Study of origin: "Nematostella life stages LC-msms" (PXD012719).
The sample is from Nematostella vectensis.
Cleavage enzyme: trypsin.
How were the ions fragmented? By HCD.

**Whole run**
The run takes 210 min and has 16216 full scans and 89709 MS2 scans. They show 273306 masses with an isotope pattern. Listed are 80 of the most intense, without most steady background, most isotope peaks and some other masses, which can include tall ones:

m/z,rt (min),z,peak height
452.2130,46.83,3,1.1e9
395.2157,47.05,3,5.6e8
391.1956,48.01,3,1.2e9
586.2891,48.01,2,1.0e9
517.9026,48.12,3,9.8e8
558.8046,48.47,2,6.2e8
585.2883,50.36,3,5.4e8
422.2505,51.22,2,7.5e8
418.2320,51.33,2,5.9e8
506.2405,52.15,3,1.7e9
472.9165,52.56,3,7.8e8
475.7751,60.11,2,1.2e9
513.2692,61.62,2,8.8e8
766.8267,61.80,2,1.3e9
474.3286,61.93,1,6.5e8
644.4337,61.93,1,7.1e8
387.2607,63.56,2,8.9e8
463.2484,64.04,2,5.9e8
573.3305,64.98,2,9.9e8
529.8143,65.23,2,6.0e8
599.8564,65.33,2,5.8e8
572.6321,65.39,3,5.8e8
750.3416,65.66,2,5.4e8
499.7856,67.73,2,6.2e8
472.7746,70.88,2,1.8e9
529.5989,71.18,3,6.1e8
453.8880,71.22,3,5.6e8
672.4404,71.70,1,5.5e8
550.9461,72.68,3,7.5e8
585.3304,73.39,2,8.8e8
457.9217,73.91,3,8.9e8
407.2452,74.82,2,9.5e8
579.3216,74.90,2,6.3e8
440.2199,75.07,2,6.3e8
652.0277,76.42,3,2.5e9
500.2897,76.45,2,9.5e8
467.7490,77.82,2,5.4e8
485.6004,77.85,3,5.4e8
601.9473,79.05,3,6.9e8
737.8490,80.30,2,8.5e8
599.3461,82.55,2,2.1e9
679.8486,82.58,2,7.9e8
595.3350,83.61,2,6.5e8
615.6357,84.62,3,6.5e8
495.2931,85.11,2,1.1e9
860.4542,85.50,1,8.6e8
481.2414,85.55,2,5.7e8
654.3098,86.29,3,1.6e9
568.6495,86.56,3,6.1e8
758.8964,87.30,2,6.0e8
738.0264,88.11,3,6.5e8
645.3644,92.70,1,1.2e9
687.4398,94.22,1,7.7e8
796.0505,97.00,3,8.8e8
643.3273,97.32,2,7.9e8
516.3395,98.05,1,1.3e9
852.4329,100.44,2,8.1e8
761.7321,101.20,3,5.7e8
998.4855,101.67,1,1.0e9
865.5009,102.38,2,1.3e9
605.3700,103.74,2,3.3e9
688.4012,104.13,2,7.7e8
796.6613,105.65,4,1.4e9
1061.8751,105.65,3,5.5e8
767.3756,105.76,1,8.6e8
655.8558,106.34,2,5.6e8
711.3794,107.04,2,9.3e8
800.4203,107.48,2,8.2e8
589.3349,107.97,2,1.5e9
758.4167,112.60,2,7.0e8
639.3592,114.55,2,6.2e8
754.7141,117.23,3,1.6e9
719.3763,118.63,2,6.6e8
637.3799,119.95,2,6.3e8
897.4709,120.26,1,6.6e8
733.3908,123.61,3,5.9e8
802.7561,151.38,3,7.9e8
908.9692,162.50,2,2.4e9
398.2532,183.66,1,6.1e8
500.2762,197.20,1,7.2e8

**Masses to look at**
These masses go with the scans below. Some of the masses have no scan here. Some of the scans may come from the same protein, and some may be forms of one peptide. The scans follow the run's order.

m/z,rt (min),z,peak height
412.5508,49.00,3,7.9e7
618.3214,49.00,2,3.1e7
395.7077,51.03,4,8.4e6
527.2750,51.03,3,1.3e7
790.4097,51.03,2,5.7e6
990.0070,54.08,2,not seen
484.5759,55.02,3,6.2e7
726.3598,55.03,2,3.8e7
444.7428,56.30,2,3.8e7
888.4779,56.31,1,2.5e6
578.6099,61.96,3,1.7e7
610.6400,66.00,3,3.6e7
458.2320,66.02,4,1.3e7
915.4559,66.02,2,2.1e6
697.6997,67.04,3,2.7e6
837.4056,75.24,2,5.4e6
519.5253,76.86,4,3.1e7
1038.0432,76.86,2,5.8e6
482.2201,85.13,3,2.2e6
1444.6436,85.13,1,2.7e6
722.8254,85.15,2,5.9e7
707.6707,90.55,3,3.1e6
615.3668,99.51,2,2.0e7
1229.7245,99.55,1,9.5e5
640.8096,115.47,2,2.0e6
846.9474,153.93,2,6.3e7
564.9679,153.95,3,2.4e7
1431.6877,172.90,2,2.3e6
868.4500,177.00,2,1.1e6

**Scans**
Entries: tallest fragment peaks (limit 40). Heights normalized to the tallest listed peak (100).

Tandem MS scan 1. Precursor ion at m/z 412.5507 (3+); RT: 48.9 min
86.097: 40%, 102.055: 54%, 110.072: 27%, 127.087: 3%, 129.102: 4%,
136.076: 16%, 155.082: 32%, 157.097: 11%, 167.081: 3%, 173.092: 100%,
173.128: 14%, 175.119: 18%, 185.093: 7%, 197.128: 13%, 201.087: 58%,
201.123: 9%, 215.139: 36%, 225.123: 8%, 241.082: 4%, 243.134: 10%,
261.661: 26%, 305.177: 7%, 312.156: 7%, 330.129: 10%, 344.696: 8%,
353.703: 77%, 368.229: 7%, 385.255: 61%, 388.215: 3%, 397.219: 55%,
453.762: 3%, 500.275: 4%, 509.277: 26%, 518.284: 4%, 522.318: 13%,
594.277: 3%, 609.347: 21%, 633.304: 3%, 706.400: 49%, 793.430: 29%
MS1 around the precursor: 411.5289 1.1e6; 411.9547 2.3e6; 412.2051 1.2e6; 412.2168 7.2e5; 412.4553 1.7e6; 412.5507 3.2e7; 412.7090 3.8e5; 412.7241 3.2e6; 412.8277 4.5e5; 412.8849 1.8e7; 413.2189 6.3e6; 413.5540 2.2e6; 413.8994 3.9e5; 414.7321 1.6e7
Candidate: AEELSPSHPIR 0.99
Protein: 14-3-3 domain-containing protein (NEMVEDRAFT_v1g165473, A7S252)
What each peak is: 175.119 = y1 +R, 385.255 = y3 +PI, 522.318 = y4 +H, 261.661 = y4++, 609.347 = y5 +S, 305.177 = y5++, 706.400 = y6 +P, 353.703 = y6++, 793.430 = y7 +S, 397.219 = y7++, 453.762 = y8++ +L, 518.284 = y9++ +E, 201.087 = b2 +AE, 330.129 = b3 +E, 368.229 = y3-NH3, 344.696 = y6-H2O++, 388.215 = y7-H2O++, 509.277 = y9-H2O++, 173.092 = a2, 157.097 = internal-SP-CO, 167.081 = internal-SP-H2O, 173.128 = internal-LS-CO, 185.093 = internal-SP, 201.123 = internal-LS, 215.139 = internal-EL-CO, 225.123 = internal-EL-H2O, 243.134 = internal-EL, 86.097 = imm. L/I, 102.055 = imm. E, 110.072 = imm. H

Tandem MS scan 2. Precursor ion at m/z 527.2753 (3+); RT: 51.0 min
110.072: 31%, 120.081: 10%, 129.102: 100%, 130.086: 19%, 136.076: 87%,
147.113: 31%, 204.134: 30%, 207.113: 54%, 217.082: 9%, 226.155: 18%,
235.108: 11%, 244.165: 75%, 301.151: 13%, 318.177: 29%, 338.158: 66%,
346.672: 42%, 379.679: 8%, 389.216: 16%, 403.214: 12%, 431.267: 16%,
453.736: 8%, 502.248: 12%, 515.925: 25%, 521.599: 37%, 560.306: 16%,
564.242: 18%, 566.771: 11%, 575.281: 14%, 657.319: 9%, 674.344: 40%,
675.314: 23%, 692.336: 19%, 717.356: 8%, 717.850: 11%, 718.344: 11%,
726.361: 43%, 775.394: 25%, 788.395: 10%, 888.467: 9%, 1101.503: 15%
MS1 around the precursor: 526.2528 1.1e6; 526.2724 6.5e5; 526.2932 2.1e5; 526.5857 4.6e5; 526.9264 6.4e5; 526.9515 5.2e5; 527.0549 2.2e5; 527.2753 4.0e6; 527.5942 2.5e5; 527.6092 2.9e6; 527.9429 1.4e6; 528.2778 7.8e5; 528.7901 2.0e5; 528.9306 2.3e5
Candidate: KYREDITNELNGK 0.99
Protein: 14-3-3 domain-containing protein (NEMVEDRAFT_v1g165473, A7S252)
What each peak is: 147.113 = y1 +K, 204.134 = y2 +G, 318.177 = y3 +N, 560.306 = y5 +EL, 674.344 = y6 +N, 775.394 = y7 +T, 566.771 = y10++ +EDI, 726.361 = y12++ +YR, 692.336 = b5, 346.672 = b5++, 403.214 = b6++ +I, 453.736 = b7++ +T, 575.281 = b9++ +NE, 717.356 = b12++ +LNG, 129.102 = y1-H2O, 130.086 = y1-NH3, 301.151 = y3-NH3, 657.319 = y6-NH3, 717.850 = y12-NH3++, 675.314 = b5-NH3, 338.158 = b5-NH3++, 788.395 = b6-NH3, 521.599 = parent-NH3+++, 564.242 = internal-YRED, 136.076 = imm. Y

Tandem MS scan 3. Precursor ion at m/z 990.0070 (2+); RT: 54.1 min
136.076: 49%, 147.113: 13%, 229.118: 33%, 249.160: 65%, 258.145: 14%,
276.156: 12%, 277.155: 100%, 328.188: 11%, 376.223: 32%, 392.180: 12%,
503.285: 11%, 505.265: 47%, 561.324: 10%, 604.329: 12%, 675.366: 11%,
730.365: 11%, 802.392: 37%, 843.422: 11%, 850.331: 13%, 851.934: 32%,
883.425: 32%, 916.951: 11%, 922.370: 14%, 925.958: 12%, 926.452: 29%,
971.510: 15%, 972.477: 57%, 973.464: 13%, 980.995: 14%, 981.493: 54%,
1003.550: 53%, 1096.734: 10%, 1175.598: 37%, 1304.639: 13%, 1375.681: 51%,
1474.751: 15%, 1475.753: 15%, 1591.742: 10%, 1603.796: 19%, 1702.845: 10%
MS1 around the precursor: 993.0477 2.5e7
Candidate: YLVEVAEGDSRKENIEK 0.99
Protein: 14-3-3 domain-containing protein (NEMVEDRAFT_v1g165473, A7S252)
What each peak is: 147.113 = y1 +K, 276.156 = y2 +E, 503.285 = y4 +NI, 1003.550 = y8, 1175.598 = y10 +GD, 1304.639 = y11 +E, 1375.681 = y12 +A, 1474.751 = y13 +V, 1603.796 = y14 +E, 802.392 = y14++, 1702.845 = y15 +V, 851.934 = y15++, 277.155 = b2 +YL, 376.223 = b3 +V, 505.265 = b4 +E, 604.329 = b5 +V, 675.366 = b6 +A, 916.951 = b16++, 258.145 = y2-H2O, 843.422 = b8-H2O, 730.365 = b13-NH3++, 249.160 = a2, 980.995 = parent-H2O++, 981.493 = parent-NH3++, 229.118 = internal-VE, 328.188 = internal-VEV, 136.076 = imm. Y, 1475.753 = y13 isotope

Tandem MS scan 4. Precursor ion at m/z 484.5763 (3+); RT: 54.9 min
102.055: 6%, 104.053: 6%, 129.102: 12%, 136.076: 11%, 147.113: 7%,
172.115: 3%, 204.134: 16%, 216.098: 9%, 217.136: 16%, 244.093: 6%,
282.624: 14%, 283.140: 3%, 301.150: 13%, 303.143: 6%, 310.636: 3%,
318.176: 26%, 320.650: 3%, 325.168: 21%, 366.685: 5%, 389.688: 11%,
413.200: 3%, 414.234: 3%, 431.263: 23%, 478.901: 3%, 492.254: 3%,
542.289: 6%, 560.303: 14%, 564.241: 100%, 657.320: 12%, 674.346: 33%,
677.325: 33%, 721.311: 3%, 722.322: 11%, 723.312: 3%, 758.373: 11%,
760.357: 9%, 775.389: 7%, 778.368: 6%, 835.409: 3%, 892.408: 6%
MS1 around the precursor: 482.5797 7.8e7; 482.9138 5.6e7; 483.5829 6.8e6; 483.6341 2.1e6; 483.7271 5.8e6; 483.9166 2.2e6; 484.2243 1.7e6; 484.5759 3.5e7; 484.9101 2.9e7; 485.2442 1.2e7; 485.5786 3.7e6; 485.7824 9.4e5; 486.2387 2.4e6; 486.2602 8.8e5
Relative to scan 2, this peptide measures about 128.10 Da lighter. Recurring here: scan 2's y1, y2, y3, y5, y6 and y7. Moved by the same mass, divided by the ion's charge: that scan's b5 to 564.241 (b4 here), b5++ to 282.624 (b4++ here), b7++ to 389.688 (b6++ here).
Candidate: YREDITNELNGK 0.99
Protein: 14-3-3 domain-containing protein (NEMVEDRAFT_v1g165473, A7S252)
What each peak is: 147.113 = y1 +K, 204.134 = y2 +G, 318.176 = y3 +N, 431.263 = y4 +L, 560.303 = y5 +E, 674.346 = y6 +N, 775.389 = y7 +T, 564.241 = b4, 282.624 = b4++, 677.325 = b5 +I, 778.368 = b6 +T, 389.688 = b6++, 892.408 = b7 +N, 129.102 = y1-H2O, 301.150 = y3-NH3, 414.234 = y4-NH3, 542.289 = y5-H2O, 657.320 = y6-NH3, 758.373 = y7-NH3, 303.143 = b2-NH3, 760.357 = b6-H2O, 478.901 = parent-NH3+++, 216.098 = internal-TN, 244.093 = internal-NE, 102.055 = imm. E, 136.076 = imm. Y

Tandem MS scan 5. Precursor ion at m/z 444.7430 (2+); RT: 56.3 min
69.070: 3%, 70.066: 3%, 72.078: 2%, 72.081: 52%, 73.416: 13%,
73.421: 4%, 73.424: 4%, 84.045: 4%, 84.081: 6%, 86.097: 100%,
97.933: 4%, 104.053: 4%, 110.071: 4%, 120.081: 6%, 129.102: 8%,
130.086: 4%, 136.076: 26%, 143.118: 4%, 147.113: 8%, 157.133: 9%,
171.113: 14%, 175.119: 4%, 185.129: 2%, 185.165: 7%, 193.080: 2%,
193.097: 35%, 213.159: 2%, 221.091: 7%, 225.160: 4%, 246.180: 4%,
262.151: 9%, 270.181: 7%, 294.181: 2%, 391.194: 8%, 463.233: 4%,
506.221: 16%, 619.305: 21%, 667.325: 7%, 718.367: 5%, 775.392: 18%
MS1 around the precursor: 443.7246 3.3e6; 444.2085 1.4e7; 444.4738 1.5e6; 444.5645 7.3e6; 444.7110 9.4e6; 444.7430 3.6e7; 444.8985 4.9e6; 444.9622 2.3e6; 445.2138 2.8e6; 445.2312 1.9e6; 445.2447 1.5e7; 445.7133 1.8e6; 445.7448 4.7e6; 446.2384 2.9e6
Candidate: IGVLDESR 0.99
Protein: Small ribosomal subunit protein uS4 (NEMVEDRAFT_v1g237468, A7SS49)
What each peak is: 175.119 = y1 +R, 262.151 = y2 +S, 391.194 = y3 +E, 506.221 = y4 +D, 619.305 = y5 +L, 718.367 = y6 +V, 775.392 = y7 +G, 171.113 = b2 +IG, 270.181 = b3 +V, 143.118 = a2, 185.165 = internal-VL-CO, 213.159 = internal-VL, 72.081 = imm. V, 84.045 = imm. E-H2O, 86.097 = imm. L/I

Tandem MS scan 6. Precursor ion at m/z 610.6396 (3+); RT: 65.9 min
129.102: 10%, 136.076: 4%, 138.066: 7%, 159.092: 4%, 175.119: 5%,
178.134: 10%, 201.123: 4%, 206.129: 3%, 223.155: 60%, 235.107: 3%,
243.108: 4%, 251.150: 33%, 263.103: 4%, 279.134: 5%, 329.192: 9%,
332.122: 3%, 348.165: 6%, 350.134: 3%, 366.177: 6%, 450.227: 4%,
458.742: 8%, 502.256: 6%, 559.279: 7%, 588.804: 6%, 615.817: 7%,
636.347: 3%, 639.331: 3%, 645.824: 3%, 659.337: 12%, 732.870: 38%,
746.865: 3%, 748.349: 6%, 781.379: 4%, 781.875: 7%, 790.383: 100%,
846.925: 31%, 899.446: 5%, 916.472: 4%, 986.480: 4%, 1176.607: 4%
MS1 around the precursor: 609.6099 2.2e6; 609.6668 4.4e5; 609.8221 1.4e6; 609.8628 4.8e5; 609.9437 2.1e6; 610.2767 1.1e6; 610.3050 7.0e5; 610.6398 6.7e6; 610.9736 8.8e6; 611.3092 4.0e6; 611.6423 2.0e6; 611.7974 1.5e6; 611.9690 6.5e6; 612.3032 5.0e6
Candidate: HIDFSLNSPYGGGRPGR 0.99
Protein: Small ribosomal subunit protein uS4 (NEMVEDRAFT_v1g237468, A7SS49)
What each peak is: 175.119 = y1 +R, 329.192 = y3 +PG, 916.472 = y9, 458.742 = y9++, 502.256 = y10++ +S, 559.279 = y11++ +N, 615.817 = y12++ +L, 659.337 = y13++ +S, 732.870 = y14++ +F, 790.383 = y15++ +D, 846.925 = y16++ +I, 251.150 = b2 +HI, 366.177 = b3 +D, 639.331 = y7-NH3, 899.446 = y9-NH3, 450.227 = y9-NH3++, 986.480 = y10-NH3, 781.379 = y15-H2O++, 781.875 = y15-NH3++, 348.165 = b3-H2O, 223.155 = a2, 201.123 = internal-SL, 235.107 = internal-FS, 263.103 = internal-DF, 332.122 = internal-DFS-H2O, 350.134 = internal-DFS, 136.076 = imm. Y

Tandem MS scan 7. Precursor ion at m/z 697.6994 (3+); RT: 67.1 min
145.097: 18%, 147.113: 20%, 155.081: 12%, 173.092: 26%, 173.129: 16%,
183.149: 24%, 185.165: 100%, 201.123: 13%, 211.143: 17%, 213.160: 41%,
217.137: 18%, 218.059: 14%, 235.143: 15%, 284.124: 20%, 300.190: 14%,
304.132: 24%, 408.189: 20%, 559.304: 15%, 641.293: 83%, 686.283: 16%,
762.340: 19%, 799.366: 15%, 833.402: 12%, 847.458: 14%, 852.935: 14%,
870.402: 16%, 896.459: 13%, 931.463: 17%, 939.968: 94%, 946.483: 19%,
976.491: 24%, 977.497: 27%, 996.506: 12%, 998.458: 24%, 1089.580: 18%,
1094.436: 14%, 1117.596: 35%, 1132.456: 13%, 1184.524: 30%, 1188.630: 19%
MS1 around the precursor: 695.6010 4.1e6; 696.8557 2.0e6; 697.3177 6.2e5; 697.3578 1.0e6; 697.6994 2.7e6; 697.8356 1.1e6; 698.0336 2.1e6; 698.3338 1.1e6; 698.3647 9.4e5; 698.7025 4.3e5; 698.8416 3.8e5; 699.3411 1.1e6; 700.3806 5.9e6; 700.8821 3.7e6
Candidate: VISSMEQKAPEEMAALTKK 0.90
Protein: 14-3-3 domain-containing protein (NEMVEDRAFT_v1g165473, A7S252)
What each peak is: 147.113 = y1 +K, 1117.596 = y10, 559.304 = y10++, 1188.630 = y11 +A, 852.935 = y15++, 896.459 = y16++ +S, 939.968 = y17++ +S, 996.506 = y18++ +I, 213.160 = b2 +VI, 300.190 = b3 +S, 931.463 = y17-NH3++, 185.165 = a2, 173.129 = internal-IS-CO, 201.123 = internal-IS

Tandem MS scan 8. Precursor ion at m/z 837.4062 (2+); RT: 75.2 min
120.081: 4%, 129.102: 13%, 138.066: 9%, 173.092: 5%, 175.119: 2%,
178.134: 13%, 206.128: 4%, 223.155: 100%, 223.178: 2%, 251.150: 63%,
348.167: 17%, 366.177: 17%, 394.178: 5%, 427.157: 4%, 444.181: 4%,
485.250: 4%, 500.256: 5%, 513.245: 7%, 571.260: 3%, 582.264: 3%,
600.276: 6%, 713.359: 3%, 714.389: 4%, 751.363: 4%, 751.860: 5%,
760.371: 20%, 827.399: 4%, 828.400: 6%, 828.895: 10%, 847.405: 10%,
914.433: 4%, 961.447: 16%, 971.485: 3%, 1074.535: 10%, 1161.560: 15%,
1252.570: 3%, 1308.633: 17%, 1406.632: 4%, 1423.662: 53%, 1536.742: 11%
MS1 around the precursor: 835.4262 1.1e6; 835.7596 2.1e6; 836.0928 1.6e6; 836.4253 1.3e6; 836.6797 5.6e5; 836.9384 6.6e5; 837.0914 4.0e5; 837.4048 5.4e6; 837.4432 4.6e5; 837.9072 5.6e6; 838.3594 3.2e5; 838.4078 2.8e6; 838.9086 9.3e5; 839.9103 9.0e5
Relative to scan 6, the neutral mass is about 156.10 Da lighter. Shared peaks include that scan's b2 and b3. Moved by the same mass: that scan's y3 to 173.092 (y2 here), y9 to 760.371 (y8 here).
Candidate: HIDFSLNSPYGGGRPG 0.99
Protein: Small ribosomal subunit protein uS4 (NEMVEDRAFT_v1g237468, A7SS49)
What each peak is: 173.092 = y2 +PG, 500.256 = y6, 760.371 = y8 +PY, 847.405 = y9 +S, 961.447 = y10 +N, 1074.535 = y11 +L, 1161.560 = y12 +S, 1308.633 = y13 +F, 1423.662 = y14 +D, 1536.742 = y15 +I, 251.150 = b2 +HI, 366.177 = b3 +D, 513.245 = b4 +F, 600.276 = b5 +S, 713.359 = b6 +L, 827.399 = b7 +N, 914.433 = b8 +S, 751.363 = b14++, 1406.632 = y14-NH3, 348.167 = b3-H2O, 582.264 = b5-H2O, 223.155 = a2, 485.250 = a4, 828.400 = parent-H2O++, 828.895 = parent-NH3++, 120.081 = imm. F, 751.860 = b14++ isotope

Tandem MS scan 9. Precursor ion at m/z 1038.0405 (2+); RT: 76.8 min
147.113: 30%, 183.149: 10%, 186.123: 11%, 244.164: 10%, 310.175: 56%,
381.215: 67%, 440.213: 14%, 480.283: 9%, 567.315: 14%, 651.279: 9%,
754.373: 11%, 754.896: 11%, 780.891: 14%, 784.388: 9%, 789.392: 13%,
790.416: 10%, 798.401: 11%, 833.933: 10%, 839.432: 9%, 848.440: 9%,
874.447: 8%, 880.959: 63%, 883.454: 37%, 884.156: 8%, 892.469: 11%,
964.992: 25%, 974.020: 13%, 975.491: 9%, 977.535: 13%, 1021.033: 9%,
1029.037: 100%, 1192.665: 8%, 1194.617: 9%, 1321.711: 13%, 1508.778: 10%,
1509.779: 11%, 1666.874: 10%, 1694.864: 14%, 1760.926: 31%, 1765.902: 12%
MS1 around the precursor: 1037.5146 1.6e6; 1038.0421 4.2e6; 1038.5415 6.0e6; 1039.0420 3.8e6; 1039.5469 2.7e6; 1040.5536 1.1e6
Candidate: EGKPLNDEERNLLSVAYK 0.90
Protein: 14-3-3 domain-containing protein (NEMVEDRAFT_v1g165473, A7S252)
What each peak is: 147.113 = y1 +K, 310.175 = y2 +Y, 381.215 = y3 +A, 480.283 = y4 +V, 567.315 = y5 +S, 1192.665 = y10, 1321.711 = y11 +E, 1760.926 = y15, 880.959 = y15++, 754.373 = b7, 1508.778 = b13, 754.896 = b13++, 798.401 = b14++ +S, 1694.864 = b15 +V, 1765.902 = b16 +A, 883.454 = b16++, 964.992 = b17++ +Y, 789.392 = b14-H2O++, 839.432 = b15-NH3++, 874.447 = b16-H2O++, 1666.874 = a15, 1029.037 = parent-H2O++, 186.123 = internal-GK, 440.213 = internal-PLND, 1509.779 = b13 isotope

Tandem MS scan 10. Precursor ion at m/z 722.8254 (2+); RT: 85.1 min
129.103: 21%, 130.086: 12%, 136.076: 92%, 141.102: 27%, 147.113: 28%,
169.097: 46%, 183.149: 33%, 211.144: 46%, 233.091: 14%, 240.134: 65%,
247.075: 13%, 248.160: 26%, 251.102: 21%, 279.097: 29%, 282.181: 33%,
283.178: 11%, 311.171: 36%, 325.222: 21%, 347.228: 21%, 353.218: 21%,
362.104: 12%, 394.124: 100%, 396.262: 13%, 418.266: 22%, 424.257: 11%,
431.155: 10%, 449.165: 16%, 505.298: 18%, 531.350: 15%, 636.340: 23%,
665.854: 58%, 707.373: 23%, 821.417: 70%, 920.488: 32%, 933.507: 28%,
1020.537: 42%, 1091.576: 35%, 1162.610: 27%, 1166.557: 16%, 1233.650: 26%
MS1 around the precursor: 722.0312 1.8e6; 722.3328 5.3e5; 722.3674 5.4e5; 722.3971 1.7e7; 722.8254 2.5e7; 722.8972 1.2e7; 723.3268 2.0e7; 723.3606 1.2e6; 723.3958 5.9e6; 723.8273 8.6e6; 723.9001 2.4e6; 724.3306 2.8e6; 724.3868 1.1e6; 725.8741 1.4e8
Candidate: YDDMVNAMSAVTK 0.99
Protein: 14-3-3 domain-containing protein (NEMVEDRAFT_v1g165473, A7S252)
What each peak is: 147.113 = y1 +K, 248.160 = y2 +T, 347.228 = y3 +V, 418.266 = y4 +A, 505.298 = y5 +S, 636.340 = y6 +M, 707.373 = y7 +A, 821.417 = y8 +N, 920.488 = y9 +V, 1166.557 = y11 +DM, 279.097 = b2 +YD, 394.124 = b3 +D, 129.103 = y1-H2O, 130.086 = y1-NH3, 251.102 = a2, 247.075 = internal-DM, 362.104 = internal-DDM, 136.076 = imm. Y
Likely co-fragmented peptide: LPAAASGDMVLATVK (2+), giving 211.144 = b2, 282.181 = b3, 353.218 = b4, 424.257 = b5, 531.350 = y5, 933.507 = y9, 1020.537 = y10, 1091.576 = y11, 1162.610 = y12, 1233.650 = y13

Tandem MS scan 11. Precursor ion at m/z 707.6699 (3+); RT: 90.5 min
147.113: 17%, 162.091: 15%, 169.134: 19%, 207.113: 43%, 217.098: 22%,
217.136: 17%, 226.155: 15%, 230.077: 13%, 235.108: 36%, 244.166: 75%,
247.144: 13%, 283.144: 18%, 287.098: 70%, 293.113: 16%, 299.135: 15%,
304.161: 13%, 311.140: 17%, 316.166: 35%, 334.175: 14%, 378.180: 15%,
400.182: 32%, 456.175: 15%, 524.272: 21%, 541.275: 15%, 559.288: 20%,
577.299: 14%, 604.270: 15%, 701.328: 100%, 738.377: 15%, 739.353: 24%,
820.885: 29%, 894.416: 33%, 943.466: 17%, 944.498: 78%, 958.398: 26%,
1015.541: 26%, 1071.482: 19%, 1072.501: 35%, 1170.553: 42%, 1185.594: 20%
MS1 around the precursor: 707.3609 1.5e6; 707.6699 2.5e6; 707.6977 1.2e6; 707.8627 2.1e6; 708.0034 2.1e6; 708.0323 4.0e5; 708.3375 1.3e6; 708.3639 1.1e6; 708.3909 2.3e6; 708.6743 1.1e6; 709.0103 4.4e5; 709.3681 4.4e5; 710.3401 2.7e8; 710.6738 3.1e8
Candidate: FSVFYYEIENKPPEAC[Carbamidomethyl]K 0.99
Protein: 14-3-3 domain-containing protein (NEMVEDRAFT_v1g165473, A7S252)
What each peak is: 147.113 = y1 +K, 378.180 = y3 +AC[Carbamidomethyl], 604.270 = y5 +PE, 701.328 = y6 +P, 943.466 = y8 +NK, 1072.501 = y9 +E, 1185.594 = y10 +I, 739.353 = y12++ +YE, 820.885 = y13++ +Y, 894.416 = y14++ +F, 235.108 = b2 +FS, 334.175 = b3 +V, 217.098 = b2-H2O, 316.166 = b3-H2O, 207.113 = a2, 226.155 = internal-KP, 247.144 = internal-VF, 283.144 = internal-FY-CO, 293.113 = internal-YE, 311.140 = internal-FY, 456.175 = internal-YYE

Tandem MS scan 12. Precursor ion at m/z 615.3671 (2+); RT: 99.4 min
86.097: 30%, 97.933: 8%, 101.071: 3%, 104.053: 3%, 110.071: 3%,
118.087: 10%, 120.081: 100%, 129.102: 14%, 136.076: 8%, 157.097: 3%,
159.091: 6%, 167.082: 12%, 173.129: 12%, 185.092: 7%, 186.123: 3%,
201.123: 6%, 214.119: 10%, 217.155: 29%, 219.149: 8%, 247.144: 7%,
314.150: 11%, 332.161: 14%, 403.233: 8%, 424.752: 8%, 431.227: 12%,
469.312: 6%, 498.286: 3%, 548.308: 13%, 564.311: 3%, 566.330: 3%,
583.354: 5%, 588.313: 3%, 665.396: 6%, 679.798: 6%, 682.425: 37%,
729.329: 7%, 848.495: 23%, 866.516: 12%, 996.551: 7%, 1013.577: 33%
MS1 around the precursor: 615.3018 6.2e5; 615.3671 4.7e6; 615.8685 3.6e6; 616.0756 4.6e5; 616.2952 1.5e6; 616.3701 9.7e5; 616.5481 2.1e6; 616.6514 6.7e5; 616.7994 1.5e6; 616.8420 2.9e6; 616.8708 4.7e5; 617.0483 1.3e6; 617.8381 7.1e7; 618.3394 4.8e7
Candidate: KQLVNVPSFVV 0.99
Protein: Small ribosomal subunit protein uS4 (NEMVEDRAFT_v1g237468, A7SS49)
What each peak is: 118.087 = y1 +V, 217.155 = y2 +V, 548.308 = y5 +PSF, 469.312 = b4, 583.354 = b5 +N, 682.425 = b6 +V, 866.516 = b8 +PS, 1013.577 = b9 +F, 566.330 = b5-NH3, 665.396 = b6-NH3, 848.495 = b8-H2O, 424.752 = b8-H2O++, 996.551 = b9-NH3, 498.286 = b9-H2O++, 157.097 = internal-PS-CO, 167.082 = internal-PS-H2O, 185.092 = internal-PS, 186.123 = internal-VN-CO, 214.119 = internal-VN, 219.149 = internal-FV-CO, 247.144 = internal-FV, 314.150 = internal-PSF-H2O, 332.161 = internal-PSF, 431.227 = internal-VPSF, 86.097 = imm. L/I, 101.071 = imm. Q, 120.081 = imm. F

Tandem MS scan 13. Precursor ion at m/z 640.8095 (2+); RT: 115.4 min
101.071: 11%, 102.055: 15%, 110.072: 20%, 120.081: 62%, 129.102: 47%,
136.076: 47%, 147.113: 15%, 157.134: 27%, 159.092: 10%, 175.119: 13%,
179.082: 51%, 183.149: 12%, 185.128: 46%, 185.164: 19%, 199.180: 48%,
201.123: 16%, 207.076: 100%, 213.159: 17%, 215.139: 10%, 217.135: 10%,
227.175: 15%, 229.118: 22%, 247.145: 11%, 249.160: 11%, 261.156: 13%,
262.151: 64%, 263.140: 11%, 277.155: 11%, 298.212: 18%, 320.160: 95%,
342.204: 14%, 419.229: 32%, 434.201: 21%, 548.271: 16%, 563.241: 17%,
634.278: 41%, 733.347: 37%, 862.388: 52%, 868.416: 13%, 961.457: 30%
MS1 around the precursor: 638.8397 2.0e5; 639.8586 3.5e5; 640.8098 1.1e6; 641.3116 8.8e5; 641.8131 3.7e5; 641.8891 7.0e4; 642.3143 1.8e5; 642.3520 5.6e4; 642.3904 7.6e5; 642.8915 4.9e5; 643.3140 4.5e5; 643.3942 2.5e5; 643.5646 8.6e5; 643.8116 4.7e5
Candidate: [Carbamyl]-YLVEVAEGDSR 0.90
Protein: 14-3-3 domain-containing protein (NEMVEDRAFT_v1g165473, A7S252)
What each peak is: 175.119 = y1 +R, 262.151 = y2 +S, 434.201 = y4 +GD, 563.241 = y5 +E, 634.278 = y6 +A, 733.347 = y7 +V, 862.388 = y8 +E, 961.457 = y9 +V, 207.076 = b1 +[Carbamyl]-Y, 320.160 = b2 +L, 419.229 = b3 +V, 548.271 = b4 +E, 179.082 = a1, 185.164 = internal-LV-CO, 201.123 = internal-VE-CO, 213.159 = internal-LV, 229.118 = internal-VE, 342.204 = internal-LVE, 102.055 = imm. E, 136.076 = imm. Y

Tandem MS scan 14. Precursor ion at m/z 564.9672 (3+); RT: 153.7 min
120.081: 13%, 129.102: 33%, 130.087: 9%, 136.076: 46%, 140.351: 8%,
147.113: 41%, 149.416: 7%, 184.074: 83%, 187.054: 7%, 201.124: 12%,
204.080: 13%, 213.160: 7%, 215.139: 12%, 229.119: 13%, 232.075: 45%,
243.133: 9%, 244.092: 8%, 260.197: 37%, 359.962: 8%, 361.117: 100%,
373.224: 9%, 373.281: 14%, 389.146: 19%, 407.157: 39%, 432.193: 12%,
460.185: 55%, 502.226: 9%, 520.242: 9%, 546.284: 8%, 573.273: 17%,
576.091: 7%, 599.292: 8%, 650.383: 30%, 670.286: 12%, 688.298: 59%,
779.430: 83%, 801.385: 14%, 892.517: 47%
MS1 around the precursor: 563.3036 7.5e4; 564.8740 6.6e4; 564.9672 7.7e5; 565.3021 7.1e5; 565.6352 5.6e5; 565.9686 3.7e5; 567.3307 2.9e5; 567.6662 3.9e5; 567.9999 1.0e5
Candidate: C[Carbamidomethyl]AEVLDILENYLLK 0.99
Protein: 14-3-3 domain-containing protein (NEMVEDRAFT_v1g165473, A7S252)
What each peak is: 147.113 = y1 +K, 260.197 = y2 +L, 373.281 = y3 +L, 650.383 = y5 +NY, 779.430 = y6 +E, 892.517 = y7 +L, 232.075 = b2 +C[Carbamidomethyl]A, 361.117 = b3 +E, 460.185 = b4 +V, 573.273 = b5 +L, 688.298 = b6 +D, 801.385 = b7 +I, 129.102 = y1-H2O, 130.087 = y1-NH3, 670.286 = b6-H2O, 204.080 = a2, 432.193 = a4, 201.124 = internal-EV-CO, 213.160 = internal-VL, 215.139 = internal-LE-CO, 229.119 = internal-EV, 243.133 = internal-LE, 244.092 = internal-EN, 389.146 = internal-ENY-H2O, 407.157 = internal-ENY, 520.242 = internal-LENY, 136.076 = imm. Y

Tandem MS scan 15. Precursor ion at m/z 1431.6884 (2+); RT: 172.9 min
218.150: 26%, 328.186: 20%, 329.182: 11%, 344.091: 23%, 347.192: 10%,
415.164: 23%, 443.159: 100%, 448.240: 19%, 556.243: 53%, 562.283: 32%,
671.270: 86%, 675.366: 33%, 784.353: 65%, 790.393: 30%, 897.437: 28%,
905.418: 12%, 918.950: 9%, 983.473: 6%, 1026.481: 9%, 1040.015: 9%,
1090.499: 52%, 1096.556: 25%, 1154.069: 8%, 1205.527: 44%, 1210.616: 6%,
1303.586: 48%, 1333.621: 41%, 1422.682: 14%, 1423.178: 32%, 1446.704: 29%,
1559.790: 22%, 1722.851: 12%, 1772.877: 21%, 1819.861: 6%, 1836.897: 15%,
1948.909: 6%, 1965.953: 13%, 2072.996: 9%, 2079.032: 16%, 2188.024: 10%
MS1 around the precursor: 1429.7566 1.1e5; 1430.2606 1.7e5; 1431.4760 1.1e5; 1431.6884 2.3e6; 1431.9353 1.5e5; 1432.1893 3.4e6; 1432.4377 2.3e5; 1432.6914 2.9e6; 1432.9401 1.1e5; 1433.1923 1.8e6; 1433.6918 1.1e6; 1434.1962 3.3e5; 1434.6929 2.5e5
Candidate: C[Pyro-carbamidomethyl]AEVLDILENYLLKDGQDDINTEAK 0.70
Protein: 14-3-3 domain-containing protein (NEMVEDRAFT_v1g165473, A7S252), if the peptide is right
What each peak is: 218.150 = y2 +AK, 347.192 = y3 +E, 448.240 = y4 +T, 562.283 = y5 +N, 675.366 = y6 +I, 790.393 = y7 +D, 905.418 = y8 +D, 1090.499 = y10 +GQ, 1205.527 = y11 +D, 1333.621 = y12 +K, 1446.704 = y13 +L, 1559.790 = y14 +L, 1722.851 = y15 +Y, 1836.897 = y16 +N, 918.950 = y16++, 1965.953 = y17 +E, 983.473 = y17++, 2079.032 = y18 +L, 1040.015 = y18++, 1096.556 = y19++ +I, 1154.069 = y20++ +D, 1210.616 = y21++ +L, 344.091 = b3 +C[Pyro-carbamidomethyl]AE, 443.159 = b4 +V, 556.243 = b5 +L, 671.270 = b6 +D, 784.353 = b7 +I, 897.437 = b8 +L, 1026.481 = b9 +E, 1303.586 = b11 +NY, 1772.877 = b15, 2072.996 = b18 +GQD, 2188.024 = b19 +D, 329.182 = y3-H2O, 1819.861 = y16-NH3, 1948.909 = y17-NH3, 415.164 = a4, 1422.682 = parent-H2O++, 1423.178 = parent-NH3++, 328.186 = internal-VLD

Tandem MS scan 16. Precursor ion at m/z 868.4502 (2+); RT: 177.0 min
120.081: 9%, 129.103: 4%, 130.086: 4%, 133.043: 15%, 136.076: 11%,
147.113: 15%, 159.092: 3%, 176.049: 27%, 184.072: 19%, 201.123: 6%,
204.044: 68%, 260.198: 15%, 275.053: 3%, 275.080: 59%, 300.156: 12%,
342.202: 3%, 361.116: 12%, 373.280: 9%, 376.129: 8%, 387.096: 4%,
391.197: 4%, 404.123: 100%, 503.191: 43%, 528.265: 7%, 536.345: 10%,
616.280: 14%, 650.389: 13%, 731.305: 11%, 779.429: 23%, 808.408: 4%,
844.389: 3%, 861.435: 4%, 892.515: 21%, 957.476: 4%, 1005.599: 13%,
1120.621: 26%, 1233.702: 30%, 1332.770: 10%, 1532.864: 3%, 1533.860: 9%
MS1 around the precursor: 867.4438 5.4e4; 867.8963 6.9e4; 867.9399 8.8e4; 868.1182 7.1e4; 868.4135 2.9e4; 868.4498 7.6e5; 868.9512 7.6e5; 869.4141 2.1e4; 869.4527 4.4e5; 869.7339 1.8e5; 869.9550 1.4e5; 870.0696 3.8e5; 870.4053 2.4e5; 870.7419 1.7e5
Relative to scan 14, this peptide measures about 43.01 Da heavier. Recurring here: that scan's y1, y2, y3, y5, y6 and y7. Moved by the same mass: that scan's b2 to 275.080, b3 to 404.123, b4 to 503.191, b5 to 616.280, b6 to 731.305.
Candidate: [Carbamyl]-C[Carbamidomethyl]AEVLDILENYLLK 0.90
Protein: 14-3-3 domain-containing protein (NEMVEDRAFT_v1g165473, A7S252)
What each peak is: 147.113 = y1 +K, 260.198 = y2 +L, 373.280 = y3 +L, 536.345 = y4 +Y, 650.389 = y5 +N, 779.429 = y6 +E, 892.515 = y7 +L, 1005.599 = y8 +I, 1120.621 = y9 +D, 1233.702 = y10 +L, 1332.770 = y11 +V, 1532.864 = y13 +AE, 204.044 = b1 +[Carbamyl]-C[Carbamidomethyl], 275.080 = b2 +A, 404.123 = b3 +E, 503.191 = b4 +V, 616.280 = b5 +L, 731.305 = b6 +D, 844.389 = b7 +I, 957.476 = b8 +L, 129.103 = y1-H2O, 130.086 = y1-NH3, 176.049 = a1, 376.129 = a3, 300.156 = internal-AEV, 342.202 = internal-EVL, 391.197 = internal-NYL, 133.043 = imm. C(cam), 136.076 = imm. Y

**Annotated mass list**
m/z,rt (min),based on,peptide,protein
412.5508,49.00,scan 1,AEELSPSHPIR,14-3-3 domain-containing protein (A7S252)
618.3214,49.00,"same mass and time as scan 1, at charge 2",AEELSPSHPIR,14-3-3 domain-containing protein (A7S252)
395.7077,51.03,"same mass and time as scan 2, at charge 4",KYREDITNELNGK,14-3-3 domain-containing protein (A7S252)
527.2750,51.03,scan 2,KYREDITNELNGK,14-3-3 domain-containing protein (A7S252)
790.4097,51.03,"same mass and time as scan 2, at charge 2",KYREDITNELNGK,14-3-3 domain-containing protein (A7S252)
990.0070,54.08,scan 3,YLVEVAEGDSRKENIEK,14-3-3 domain-containing protein (A7S252)
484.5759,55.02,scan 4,YREDITNELNGK,14-3-3 domain-containing protein (A7S252)
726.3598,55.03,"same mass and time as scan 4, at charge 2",YREDITNELNGK,14-3-3 domain-containing protein (A7S252)
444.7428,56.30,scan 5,IGVLDESR,Small ribosomal subunit protein uS4 (A7SS49)
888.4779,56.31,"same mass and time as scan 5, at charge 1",IGVLDESR,Small ribosomal subunit protein uS4 (A7SS49)
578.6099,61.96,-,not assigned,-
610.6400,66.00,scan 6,HIDFSLNSPYGGGRPGR,Small ribosomal subunit protein uS4 (A7SS49)
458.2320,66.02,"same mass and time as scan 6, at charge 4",HIDFSLNSPYGGGRPGR,Small ribosomal subunit protein uS4 (A7SS49)
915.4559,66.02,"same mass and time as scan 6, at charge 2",HIDFSLNSPYGGGRPGR,Small ribosomal subunit protein uS4 (A7SS49)
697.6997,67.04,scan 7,VISSMEQKAPEEMAALTKK,14-3-3 domain-containing protein (A7S252)
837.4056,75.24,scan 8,HIDFSLNSPYGGGRPG,Small ribosomal subunit protein uS4 (A7SS49)
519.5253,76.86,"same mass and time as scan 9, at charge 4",EGKPLNDEERNLLSVAYK,14-3-3 domain-containing protein (A7S252)
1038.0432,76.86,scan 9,EGKPLNDEERNLLSVAYK,14-3-3 domain-containing protein (A7S252)
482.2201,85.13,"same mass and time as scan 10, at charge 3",YDDMVNAMSAVTK,14-3-3 domain-containing protein (A7S252)
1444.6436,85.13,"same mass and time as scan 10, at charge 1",YDDMVNAMSAVTK,14-3-3 domain-containing protein (A7S252)
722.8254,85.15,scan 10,YDDMVNAMSAVTK,14-3-3 domain-containing protein (A7S252)
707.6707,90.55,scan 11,FSVFYYEIENKPPEAC[Carbamidomethyl]K,14-3-3 domain-containing protein (A7S252)
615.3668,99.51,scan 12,KQLVNVPSFVV,Small ribosomal subunit protein uS4 (A7SS49)
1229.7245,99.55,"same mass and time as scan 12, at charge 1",KQLVNVPSFVV,Small ribosomal subunit protein uS4 (A7SS49)
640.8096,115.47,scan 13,[Carbamyl]-YLVEVAEGDSR,14-3-3 domain-containing protein (A7S252)
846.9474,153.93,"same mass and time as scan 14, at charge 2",C[Carbamidomethyl]AEVLDILENYLLK,14-3-3 domain-containing protein (A7S252)
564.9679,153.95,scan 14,C[Carbamidomethyl]AEVLDILENYLLK,14-3-3 domain-containing protein (A7S252)
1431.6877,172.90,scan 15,C[Pyro-carbamidomethyl]AEVLDILENYLLKDGQDDINTEAK (uncertain),"14-3-3 domain-containing protein (A7S252), if the peptide is right"
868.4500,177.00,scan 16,[Carbamyl]-C[Carbamidomethyl]AEVLDILENYLLK,14-3-3 domain-containing protein (A7S252)

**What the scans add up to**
- Scans 1, 2, 3, 4, 7, 9, 10, 11, 13, 14 and 16: 10 peptides of 14-3-3 domain-containing protein (NEMVEDRAFT_v1g165473, A7S252). These scans cover residues 27-57, 69-113, 137-153, 165-175 and 182-198 of its 248 residues. Scan 15 may belong here too.
- Scans 5, 6, 8 and 12: 4 peptides of Small ribosomal subunit protein uS4 (NEMVEDRAFT_v1g237468, A7SS49). These scans cover residues 81-88, 136-146 and 153-169 of its 190 residues.